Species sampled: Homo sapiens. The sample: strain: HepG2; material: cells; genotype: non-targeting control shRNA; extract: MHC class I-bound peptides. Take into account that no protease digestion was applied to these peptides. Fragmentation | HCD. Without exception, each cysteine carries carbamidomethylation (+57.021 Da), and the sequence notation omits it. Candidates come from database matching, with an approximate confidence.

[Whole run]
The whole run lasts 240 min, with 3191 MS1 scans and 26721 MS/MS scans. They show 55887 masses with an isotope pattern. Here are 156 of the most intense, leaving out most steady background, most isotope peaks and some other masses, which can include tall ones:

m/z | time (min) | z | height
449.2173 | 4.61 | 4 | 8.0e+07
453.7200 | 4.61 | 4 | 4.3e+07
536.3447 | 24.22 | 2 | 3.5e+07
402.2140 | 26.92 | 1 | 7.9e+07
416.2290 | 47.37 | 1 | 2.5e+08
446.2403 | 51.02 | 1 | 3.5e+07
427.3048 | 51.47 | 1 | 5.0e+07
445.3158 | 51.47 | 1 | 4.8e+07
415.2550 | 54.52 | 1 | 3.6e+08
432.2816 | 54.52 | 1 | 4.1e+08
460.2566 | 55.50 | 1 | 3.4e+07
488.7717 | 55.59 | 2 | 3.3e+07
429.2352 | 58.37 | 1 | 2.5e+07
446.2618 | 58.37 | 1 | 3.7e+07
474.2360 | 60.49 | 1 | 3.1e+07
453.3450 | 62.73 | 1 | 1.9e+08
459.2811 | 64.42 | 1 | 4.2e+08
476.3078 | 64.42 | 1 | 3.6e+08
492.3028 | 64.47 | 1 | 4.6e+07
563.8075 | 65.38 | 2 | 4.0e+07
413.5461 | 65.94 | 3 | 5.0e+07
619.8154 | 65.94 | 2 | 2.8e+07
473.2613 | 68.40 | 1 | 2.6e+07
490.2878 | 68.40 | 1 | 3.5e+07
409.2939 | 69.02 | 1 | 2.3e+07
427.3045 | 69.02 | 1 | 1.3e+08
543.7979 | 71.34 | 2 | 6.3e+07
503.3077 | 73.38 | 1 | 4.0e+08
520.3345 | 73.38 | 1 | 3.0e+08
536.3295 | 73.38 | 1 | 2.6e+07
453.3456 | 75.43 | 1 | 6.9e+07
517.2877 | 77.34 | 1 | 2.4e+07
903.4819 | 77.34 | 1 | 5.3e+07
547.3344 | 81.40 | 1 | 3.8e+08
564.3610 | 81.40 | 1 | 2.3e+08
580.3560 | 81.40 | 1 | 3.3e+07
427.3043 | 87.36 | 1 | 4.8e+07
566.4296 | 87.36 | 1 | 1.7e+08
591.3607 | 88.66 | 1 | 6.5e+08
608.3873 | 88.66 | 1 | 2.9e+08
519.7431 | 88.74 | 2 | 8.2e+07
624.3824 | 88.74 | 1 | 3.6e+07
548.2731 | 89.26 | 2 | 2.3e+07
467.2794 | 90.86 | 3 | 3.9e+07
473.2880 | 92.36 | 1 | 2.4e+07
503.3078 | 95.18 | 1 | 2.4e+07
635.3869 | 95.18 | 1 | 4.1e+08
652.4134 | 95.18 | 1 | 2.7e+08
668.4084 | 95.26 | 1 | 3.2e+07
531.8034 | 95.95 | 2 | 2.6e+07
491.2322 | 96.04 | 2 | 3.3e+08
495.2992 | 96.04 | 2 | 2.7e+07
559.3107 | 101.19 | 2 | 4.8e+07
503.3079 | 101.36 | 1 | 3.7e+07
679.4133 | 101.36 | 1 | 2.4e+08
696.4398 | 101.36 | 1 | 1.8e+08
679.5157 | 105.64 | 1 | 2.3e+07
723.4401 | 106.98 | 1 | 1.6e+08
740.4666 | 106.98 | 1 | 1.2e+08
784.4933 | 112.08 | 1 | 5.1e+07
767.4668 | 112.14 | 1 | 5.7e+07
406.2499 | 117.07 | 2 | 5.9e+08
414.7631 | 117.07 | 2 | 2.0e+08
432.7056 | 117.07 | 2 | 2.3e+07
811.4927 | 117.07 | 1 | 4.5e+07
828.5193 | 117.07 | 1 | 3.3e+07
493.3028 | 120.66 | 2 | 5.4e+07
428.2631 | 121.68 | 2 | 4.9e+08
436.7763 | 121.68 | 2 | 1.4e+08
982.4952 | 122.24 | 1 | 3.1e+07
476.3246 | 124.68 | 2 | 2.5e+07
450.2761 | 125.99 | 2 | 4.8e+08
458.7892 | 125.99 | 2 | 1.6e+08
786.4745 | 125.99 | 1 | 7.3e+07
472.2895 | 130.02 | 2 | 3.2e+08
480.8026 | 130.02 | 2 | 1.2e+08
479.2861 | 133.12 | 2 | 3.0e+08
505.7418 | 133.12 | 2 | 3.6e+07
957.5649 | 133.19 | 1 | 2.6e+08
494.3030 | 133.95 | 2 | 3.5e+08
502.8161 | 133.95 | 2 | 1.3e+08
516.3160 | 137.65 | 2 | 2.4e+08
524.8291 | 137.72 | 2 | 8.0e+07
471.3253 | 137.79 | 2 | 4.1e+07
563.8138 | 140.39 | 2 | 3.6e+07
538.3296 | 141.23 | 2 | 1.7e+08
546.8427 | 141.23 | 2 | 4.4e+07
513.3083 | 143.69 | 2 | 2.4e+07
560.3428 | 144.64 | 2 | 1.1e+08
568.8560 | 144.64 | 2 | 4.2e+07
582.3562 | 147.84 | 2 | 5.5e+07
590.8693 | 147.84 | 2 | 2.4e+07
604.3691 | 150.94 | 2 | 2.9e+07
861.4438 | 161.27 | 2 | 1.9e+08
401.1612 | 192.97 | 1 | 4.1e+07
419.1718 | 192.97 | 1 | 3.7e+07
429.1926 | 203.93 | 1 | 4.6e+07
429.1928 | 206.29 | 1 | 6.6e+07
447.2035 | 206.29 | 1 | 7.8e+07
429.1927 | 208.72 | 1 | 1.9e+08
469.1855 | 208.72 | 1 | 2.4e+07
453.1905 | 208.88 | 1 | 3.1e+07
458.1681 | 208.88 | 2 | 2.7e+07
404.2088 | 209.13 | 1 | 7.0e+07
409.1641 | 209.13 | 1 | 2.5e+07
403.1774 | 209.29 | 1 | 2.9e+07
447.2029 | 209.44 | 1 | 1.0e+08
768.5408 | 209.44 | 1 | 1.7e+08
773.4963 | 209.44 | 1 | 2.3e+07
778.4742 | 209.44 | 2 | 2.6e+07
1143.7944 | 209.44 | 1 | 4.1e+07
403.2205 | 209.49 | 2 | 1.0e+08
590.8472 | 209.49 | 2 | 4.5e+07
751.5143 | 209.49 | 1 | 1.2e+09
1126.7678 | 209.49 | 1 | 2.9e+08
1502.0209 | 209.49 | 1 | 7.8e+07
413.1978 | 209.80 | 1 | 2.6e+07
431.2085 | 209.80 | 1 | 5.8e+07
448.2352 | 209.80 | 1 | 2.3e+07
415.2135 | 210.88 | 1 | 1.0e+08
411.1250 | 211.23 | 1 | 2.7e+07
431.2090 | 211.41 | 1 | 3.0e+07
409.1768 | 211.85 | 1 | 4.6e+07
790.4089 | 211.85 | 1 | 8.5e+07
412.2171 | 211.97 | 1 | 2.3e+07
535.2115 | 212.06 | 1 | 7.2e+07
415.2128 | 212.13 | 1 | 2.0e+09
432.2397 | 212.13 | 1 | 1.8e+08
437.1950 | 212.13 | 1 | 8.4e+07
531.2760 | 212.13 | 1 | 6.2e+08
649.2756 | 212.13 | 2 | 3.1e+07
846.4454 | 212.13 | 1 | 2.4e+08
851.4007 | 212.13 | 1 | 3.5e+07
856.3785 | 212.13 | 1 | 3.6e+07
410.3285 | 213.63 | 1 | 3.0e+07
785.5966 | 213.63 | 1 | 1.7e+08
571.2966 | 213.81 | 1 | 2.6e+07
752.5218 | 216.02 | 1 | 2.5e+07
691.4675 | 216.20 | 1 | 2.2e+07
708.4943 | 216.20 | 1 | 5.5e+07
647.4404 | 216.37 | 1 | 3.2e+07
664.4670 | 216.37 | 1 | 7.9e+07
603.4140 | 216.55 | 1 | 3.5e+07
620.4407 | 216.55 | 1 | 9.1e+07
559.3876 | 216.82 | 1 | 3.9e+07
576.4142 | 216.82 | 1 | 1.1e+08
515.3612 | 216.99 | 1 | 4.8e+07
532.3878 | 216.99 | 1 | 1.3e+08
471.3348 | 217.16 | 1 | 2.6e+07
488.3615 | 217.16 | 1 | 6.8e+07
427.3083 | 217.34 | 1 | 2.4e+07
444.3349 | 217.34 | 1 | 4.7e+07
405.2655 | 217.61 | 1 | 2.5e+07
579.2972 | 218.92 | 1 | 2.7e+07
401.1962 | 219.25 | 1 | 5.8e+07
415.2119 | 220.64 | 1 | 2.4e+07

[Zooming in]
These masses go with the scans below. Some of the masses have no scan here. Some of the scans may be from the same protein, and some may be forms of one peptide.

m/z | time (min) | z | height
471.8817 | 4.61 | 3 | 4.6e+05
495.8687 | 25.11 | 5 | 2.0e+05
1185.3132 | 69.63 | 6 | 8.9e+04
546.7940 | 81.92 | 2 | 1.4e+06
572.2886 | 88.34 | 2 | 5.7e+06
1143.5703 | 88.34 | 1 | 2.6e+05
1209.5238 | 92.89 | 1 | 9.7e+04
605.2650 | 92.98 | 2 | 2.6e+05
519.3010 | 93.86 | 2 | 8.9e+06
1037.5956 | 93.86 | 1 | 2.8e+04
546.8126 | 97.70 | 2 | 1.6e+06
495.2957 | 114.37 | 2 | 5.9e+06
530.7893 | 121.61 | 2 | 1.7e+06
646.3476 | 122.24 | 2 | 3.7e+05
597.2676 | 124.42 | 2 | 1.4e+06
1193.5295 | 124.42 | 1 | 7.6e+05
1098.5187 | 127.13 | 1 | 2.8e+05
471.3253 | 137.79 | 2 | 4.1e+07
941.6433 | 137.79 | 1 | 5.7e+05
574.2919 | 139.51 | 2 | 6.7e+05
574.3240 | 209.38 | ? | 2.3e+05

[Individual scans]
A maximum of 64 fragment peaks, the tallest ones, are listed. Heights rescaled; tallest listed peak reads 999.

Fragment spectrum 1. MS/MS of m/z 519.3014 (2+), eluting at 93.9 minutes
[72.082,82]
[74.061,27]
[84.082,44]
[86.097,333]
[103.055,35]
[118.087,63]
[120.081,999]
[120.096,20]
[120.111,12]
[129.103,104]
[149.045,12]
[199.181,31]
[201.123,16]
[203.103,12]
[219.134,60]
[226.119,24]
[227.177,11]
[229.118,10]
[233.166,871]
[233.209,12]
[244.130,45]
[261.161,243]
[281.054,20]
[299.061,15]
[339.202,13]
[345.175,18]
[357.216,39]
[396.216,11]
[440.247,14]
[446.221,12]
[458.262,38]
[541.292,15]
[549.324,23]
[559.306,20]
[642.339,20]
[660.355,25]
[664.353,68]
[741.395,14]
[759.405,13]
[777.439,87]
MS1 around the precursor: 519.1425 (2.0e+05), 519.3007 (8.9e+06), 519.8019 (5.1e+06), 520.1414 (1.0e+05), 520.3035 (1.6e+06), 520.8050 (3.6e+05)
ID: FLIDKTTTV (0.99)
Protein: Thyroxine-binding globulin (SERPINA7, P05543)
Identified fragments:
- 118.087: y1 +V
- 219.134: y2 +T
- 549.324: y5 +KTT
- 664.353: y6 +D
- 777.439: y7 +I
- 261.161: b2 +FL
- 201.123: y2-H2O
- 233.166: a2
- 199.181: int(LI-CO)
- 203.103: int(TT)
- 227.177: int(LI)
- 229.118: int(ID)
- 244.130: int(DK)
- 345.175: int(DKT)
- 357.216: int(IDK)
- 458.262: int(IDKT)
- 72.082: Imm-V
- 74.061: Imm-T
- 84.082: Imm-K-NH3
- 86.097: Imm-L/I
- 120.081: Imm-F

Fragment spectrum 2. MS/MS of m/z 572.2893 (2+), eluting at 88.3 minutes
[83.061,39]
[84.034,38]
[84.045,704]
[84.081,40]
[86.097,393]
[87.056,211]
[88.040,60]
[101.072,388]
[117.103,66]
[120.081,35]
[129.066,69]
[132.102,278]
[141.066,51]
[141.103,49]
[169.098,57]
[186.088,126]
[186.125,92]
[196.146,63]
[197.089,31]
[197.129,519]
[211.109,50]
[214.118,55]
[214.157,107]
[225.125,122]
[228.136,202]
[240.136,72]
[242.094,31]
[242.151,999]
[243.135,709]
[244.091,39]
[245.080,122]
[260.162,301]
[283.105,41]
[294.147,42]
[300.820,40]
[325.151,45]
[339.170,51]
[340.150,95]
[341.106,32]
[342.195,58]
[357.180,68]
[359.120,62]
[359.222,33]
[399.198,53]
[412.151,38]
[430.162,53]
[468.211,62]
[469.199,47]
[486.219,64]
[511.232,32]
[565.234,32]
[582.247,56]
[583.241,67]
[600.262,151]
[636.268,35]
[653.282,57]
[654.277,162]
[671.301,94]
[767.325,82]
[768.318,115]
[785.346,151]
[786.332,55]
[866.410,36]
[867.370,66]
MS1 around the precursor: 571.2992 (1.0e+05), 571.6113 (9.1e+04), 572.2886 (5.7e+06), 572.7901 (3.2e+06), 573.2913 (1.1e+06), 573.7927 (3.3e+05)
ID: QLDENANVQL (0.99)
Protein: Cytochrome P450 1A1 (CYP1A1, P04798)
Identified fragments:
- 132.102: y1 +L
- 260.162: y2 +Q
- 242.151: b2 +QL
- 357.180: b3 +D
- 486.219: b4 +E
- 600.262: b5 +N
- 671.301: b6 +A
- 785.346: b7 +N
- 243.135: y2-NH3
- 225.125: b2-NH3
- 339.170: b3-H2O
- 340.150: b3-NH3
- 468.211: b4-H2O
- 469.199: b4-NH3
- 582.247: b5-H2O
- 583.241: b5-NH3
- 653.282: b6-H2O
- 654.277: b6-NH3
- 767.325: b7-H2O
- 768.318: b7-NH3
- 866.410: b8-H2O
- 101.072: a1
- 214.157: a2
- 186.088: int(NA)
- 186.125: int(NV-CO)
- 214.118: int(NV)
- 228.136: int(VQ)
- 245.080: int(DE)
- 359.120: int(DEN)
- 399.198: int(NANV)
- 430.162: int(DENA)
- 84.045: Imm-E-H2O
- 86.097: Imm-L/I
- 87.056: Imm-N
- 88.040: Imm-D

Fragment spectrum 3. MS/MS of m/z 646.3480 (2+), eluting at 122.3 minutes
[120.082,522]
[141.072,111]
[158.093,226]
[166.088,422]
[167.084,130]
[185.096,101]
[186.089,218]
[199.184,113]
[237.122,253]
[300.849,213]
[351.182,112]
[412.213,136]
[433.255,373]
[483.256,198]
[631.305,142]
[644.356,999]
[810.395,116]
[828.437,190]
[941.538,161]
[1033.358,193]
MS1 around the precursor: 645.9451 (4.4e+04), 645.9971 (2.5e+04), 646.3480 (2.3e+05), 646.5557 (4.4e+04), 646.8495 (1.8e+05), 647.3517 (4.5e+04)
ID: RYLPNPSLNAF (0.99)
Protein: Cytochrome P450 1A1 (CYP1A1, P04798)
Identified fragments:
- 166.088: y1 +F
- 237.122: y2 +A
- 433.255: b3 +RYL
- 644.356: b5 +PN
- 828.437: b7 +PS
- 941.538: b8 +L
- 631.305: y6-NH3
- 158.093: int(NA-CO)
- 186.089: int(NA)
- 483.256: int(PSLNA)
- 120.082: Imm-F

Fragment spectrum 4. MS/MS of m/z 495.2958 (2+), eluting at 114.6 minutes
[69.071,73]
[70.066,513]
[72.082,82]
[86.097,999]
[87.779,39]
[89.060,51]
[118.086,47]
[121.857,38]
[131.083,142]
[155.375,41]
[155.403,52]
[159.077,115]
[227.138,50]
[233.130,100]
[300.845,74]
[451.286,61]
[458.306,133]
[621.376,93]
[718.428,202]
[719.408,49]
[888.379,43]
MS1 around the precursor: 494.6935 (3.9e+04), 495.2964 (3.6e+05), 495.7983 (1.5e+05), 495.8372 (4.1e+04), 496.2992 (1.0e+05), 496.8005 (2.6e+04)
ID: SAIPYALRV (0.99)
Protein: Fibrinogen gamma chain (FGG, P02679)
Identified fragments:
- 118.086: y1 +V
- 458.306: y4 +ALR
- 621.376: y5 +Y
- 718.428: y6 +P
- 159.077: b2 +SA
- 131.083: a2
- 70.066: Imm-P
- 72.082: Imm-V
- 86.097: Imm-L/I

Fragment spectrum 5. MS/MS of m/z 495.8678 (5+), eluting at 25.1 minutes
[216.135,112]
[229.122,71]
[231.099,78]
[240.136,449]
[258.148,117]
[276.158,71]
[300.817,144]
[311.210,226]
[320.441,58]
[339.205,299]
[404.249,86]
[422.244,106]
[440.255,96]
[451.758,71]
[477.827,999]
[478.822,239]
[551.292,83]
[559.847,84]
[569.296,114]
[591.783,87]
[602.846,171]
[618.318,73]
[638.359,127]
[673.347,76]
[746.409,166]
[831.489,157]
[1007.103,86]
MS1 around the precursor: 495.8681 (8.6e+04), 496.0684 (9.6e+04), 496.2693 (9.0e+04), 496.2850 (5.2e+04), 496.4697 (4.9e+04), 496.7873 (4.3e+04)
ID: unidentified

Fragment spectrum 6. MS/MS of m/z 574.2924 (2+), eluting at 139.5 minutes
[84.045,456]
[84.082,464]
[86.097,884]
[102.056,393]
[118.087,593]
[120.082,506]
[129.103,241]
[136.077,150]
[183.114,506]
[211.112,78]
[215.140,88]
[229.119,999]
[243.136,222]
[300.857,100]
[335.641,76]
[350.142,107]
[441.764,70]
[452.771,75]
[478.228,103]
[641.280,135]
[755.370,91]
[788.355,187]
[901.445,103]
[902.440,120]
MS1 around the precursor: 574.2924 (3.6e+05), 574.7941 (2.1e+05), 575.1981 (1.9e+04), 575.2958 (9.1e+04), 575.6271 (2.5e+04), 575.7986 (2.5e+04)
ID: KYADYFLEV (0.99)
Protein: Cyclin-J (CCNJ, Q5T5M9)
Identified fragments:
- 118.087: y1 +V
- 478.228: b4
- 641.280: b5 +Y
- 788.355: b6 +F
- 901.445: b7 +L
- 229.119: y2-H2O
- 84.045: Imm-E-H2O
- 84.082: Imm-K-NH3
- 86.097: Imm-L/I
- 102.056: Imm-E
- 120.082: Imm-F
- 136.077: Imm-Y

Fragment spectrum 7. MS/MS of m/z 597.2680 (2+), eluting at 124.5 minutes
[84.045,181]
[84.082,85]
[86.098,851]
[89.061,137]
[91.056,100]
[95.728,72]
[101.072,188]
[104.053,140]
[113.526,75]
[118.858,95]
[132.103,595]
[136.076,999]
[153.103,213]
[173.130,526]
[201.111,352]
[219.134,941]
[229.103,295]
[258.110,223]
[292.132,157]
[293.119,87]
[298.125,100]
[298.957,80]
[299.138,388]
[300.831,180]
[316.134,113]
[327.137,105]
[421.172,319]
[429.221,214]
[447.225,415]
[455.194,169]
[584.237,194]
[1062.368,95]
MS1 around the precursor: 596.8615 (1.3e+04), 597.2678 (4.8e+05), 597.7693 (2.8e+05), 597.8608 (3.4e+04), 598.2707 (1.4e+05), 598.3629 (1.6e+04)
ID: YYQEYPMSI (0.99)
Protein: Sodium-dependent multivitamin transporter (SLC5A6, Q9Y289)
Identified fragments:
- 132.103: y1 +I
- 219.134: y2 +S
- 447.225: y4 +PM
- 327.137: b2 +YY
- 455.194: b3 +Q
- 584.237: b4 +E
- 429.221: y4-H2O
- 299.138: a2
- 229.103: int(PM)
- 258.110: int(QE)
- 292.132: int(YQ)
- 298.125: int(PMS-H2O)
- 316.134: int(PMS)
- 421.172: int(YQE)
- 84.045: Imm-E-H2O
- 86.098: Imm-L/I
- 101.072: Imm-Q
- 104.053: Imm-M
- 136.076: Imm-Y

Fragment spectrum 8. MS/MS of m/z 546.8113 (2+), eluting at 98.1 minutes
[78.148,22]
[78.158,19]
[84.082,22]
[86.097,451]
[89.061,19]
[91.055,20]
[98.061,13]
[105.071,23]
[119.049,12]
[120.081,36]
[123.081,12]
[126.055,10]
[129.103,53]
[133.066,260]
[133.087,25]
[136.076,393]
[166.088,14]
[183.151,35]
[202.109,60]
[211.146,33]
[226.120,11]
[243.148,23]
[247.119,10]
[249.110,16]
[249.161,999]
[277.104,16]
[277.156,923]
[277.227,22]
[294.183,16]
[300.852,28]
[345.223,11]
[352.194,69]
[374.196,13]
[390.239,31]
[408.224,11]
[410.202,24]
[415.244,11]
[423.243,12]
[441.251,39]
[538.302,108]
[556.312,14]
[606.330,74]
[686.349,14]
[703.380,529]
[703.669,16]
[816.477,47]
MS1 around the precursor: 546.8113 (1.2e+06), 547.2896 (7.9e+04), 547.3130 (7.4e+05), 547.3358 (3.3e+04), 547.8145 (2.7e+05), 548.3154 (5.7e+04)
ID: IYIPPTNKF (0.99)
Protein: Inter-alpha-trypsin inhibitor heavy chain H2 (ITIH2, P19823)
Identified fragments:
- 166.088: y1 +F
- 294.183: y2 +K
- 408.224: y3 +N
- 606.330: y5 +PT
- 703.380: y6 +P
- 352.194: y6++
- 816.477: y7 +I
- 277.156: b2 +IY
- 390.239: b3 +I
- 686.349: y6-NH3
- 249.161: a2
- 538.302: p-NH3++
- 183.151: int(IP-CO)
- 211.146: int(IP)
- 243.148: int(NK)
- 441.251: int(PTNK)
- 84.082: Imm-K-NH3
- 86.097: Imm-L/I
- 120.081: Imm-F
- 136.076: Imm-Y

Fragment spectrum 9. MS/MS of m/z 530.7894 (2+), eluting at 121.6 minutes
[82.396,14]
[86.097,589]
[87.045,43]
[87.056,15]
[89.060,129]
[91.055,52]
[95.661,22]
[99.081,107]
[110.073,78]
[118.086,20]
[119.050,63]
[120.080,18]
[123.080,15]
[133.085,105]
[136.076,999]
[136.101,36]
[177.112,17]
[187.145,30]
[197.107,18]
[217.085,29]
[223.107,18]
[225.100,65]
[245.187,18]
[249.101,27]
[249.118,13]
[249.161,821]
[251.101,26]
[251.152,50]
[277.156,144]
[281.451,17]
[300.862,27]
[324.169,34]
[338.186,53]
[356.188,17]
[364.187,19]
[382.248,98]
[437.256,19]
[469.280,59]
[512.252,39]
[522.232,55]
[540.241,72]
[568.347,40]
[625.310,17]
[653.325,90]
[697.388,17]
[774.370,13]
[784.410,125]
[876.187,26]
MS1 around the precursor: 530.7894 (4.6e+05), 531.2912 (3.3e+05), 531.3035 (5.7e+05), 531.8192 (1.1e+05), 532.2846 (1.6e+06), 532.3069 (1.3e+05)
ID: LYSEVSHLL (0.99)
Protein: Rapamycin-insensitive companion of mTOR (RICTOR, Q6R327)
Identified fragments:
- 245.187: y2 +LL
- 382.248: y3 +H
- 469.280: y4 +S
- 568.347: y5 +V
- 697.388: y6 +E
- 784.410: y7 +S
- 277.156: b2 +LY
- 364.187: b3 +S
- 249.161: a2
- 217.085: int(SE)
- 225.100: int(SH)
- 251.152: int(HL)
- 324.169: int(VSH)
- 338.186: int(SHL)
- 86.097: Imm-L/I
- 110.073: Imm-H
- 136.076: Imm-Y

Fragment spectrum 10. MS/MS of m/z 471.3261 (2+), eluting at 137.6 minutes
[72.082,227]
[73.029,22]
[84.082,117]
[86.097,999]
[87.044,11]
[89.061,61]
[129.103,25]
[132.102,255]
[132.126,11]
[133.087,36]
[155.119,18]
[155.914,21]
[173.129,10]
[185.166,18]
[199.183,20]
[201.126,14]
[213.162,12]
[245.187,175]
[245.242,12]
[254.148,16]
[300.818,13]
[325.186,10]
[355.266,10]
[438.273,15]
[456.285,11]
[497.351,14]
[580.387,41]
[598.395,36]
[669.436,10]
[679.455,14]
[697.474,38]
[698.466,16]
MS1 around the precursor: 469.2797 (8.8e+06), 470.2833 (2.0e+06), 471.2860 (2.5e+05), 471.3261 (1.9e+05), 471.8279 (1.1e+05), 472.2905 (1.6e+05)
ID: KLLAATVLL (0.99)
Protein: Apolipoprotein A-II (APOA2, P02652)
Identified fragments:
- 132.102: y1 +L
- 245.187: y2 +L
- 355.266: b3 +KLL
- 497.351: b5 +AA
- 598.395: b6 +T
- 697.474: b7 +V
- 580.387: b6-H2O
- 679.455: b7-H2O
- 173.129: int(TV-CO)
- 185.166: int(VL-CO)
- 201.126: int(TV)
- 213.162: int(VL)
- 72.082: Imm-V
- 84.082: Imm-K-NH3
- 86.097: Imm-L/I

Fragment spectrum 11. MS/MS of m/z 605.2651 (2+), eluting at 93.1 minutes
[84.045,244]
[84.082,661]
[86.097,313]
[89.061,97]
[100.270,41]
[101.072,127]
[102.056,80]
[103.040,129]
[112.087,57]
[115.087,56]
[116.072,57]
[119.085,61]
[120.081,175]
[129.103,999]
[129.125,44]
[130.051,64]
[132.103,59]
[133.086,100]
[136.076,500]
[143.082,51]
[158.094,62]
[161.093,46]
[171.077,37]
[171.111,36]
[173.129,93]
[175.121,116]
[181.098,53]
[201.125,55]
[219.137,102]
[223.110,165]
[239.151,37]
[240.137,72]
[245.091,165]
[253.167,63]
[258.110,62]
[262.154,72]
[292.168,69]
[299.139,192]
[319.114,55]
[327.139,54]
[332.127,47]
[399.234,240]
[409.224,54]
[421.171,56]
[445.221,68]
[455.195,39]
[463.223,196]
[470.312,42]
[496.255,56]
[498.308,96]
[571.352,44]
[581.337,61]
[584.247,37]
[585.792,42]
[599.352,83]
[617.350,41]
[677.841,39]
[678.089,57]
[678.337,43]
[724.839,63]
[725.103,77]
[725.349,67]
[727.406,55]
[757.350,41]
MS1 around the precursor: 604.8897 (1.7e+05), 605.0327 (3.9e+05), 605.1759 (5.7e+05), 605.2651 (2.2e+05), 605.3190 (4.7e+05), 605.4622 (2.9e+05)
Against scan 7, this peptide measures about 15.99 Da heavier. Shared peaks include that scan's b2, b3, b4, y1 and y2. Moved by the same mass: scan 7's y4 to 463.223.
ID: YYQEYPM[+15.9949]SI (0.95)
Protein: Sodium-dependent multivitamin transporter (SLC5A6, Q9Y289)
Identified fragments:
- 132.103: y1 +I
- 219.137: y2 +S
- 463.223: y4 +PM[+15.9949]
- 327.139: b2 +YY
- 455.195: b3 +Q
- 584.247: b4 +E
- 201.125: y2-H2O
- 445.221: y4-H2O
- 299.139: a2
- 84.045: Imm-E-H2O
- 86.097: Imm-L/I
- 101.072: Imm-Q
- 102.056: Imm-E
- 136.076: Imm-Y

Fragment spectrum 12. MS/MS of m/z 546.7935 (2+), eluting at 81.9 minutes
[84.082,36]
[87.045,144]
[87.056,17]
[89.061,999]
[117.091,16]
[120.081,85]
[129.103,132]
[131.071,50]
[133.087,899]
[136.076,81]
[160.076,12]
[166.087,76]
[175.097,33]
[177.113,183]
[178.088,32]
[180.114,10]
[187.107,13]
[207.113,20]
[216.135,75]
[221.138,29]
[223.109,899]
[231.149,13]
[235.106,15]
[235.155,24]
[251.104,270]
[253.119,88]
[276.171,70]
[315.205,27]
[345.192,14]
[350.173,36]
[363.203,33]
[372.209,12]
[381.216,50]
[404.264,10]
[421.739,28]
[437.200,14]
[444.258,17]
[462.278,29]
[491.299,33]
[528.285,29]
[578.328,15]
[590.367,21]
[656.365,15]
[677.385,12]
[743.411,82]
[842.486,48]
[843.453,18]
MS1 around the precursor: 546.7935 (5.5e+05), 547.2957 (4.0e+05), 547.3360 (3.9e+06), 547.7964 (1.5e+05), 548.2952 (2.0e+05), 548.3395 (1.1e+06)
ID: SYVSKFKSF (0.99)
Protein: Na(+)/citrate cotransporter (SLC13A5, Q86YT5)
Identified fragments:
- 166.087: y1 +F
- 253.119: y2 +S
- 381.216: y3 +K
- 528.285: y4 +F
- 743.411: y6 +SK
- 372.209: y6++
- 842.486: y7 +V
- 421.739: y7++
- 251.104: b2 +SY
- 350.173: b3 +V
- 437.200: b4 +S
- 235.106: y2-H2O
- 363.203: y3-H2O
- 223.109: a2
- 315.205: int(VSK)
- 404.264: int(KFK)
- 491.299: int(SKFK)
- 84.082: Imm-K-NH3
- 120.081: Imm-F
- 136.076: Imm-Y

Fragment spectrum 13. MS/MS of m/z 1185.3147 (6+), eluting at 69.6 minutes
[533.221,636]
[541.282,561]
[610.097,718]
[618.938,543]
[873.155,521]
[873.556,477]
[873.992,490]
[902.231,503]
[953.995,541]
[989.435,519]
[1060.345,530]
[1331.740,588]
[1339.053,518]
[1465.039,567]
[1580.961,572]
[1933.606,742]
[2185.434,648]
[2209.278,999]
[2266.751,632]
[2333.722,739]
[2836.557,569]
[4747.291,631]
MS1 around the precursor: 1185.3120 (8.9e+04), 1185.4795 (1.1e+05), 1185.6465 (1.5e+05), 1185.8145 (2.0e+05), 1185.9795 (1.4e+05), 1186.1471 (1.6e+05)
ID: no reliable match

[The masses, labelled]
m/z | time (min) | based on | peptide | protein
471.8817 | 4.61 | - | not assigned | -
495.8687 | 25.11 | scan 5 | not assigned | -
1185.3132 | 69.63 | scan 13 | not assigned | -
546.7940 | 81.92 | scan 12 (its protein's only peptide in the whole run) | SYVSKFKSF | SLC13A5 (rests on one peptide)
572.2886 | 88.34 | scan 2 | QLDENANVQL | CYP1A1
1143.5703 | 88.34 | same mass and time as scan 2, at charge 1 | QLDENANVQL | CYP1A1
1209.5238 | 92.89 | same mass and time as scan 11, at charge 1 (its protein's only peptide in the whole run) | YYQEYPM[+15.9949]SI | SLC5A6 (rests on one peptide)
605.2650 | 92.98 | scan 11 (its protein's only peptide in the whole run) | YYQEYPM[+15.9949]SI | SLC5A6 (rests on one peptide)
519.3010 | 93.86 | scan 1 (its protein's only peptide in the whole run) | FLIDKTTTV | SERPINA7 (rests on one peptide)
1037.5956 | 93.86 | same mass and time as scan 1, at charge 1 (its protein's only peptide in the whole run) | FLIDKTTTV | SERPINA7 (rests on one peptide)
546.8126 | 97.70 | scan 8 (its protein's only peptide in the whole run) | IYIPPTNKF | ITIH2 (rests on one peptide)
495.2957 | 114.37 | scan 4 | SAIPYALRV | FGG
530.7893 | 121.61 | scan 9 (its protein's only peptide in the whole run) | LYSEVSHLL | RICTOR (rests on one peptide)
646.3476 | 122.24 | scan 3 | RYLPNPSLNAF | CYP1A1
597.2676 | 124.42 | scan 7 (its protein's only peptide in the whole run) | YYQEYPMSI | SLC5A6 (rests on one peptide)
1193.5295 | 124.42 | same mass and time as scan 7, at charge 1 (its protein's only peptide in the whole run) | YYQEYPMSI | SLC5A6 (rests on one peptide)
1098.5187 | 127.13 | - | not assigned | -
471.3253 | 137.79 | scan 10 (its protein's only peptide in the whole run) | KLLAATVLL | APOA2 (rests on one peptide)
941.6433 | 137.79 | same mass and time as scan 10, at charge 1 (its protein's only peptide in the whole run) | KLLAATVLL | APOA2 (rests on one peptide)
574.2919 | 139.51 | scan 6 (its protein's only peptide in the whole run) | KYADYFLEV | CCNJ (rests on one peptide)
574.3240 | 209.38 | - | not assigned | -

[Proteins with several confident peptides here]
- Scans 2 and 3: 2 peptides of Cytochrome P450 1A1 (CYP1A1, P04798). These scans cover residues 241-251 and 293-302 of its 512 residues.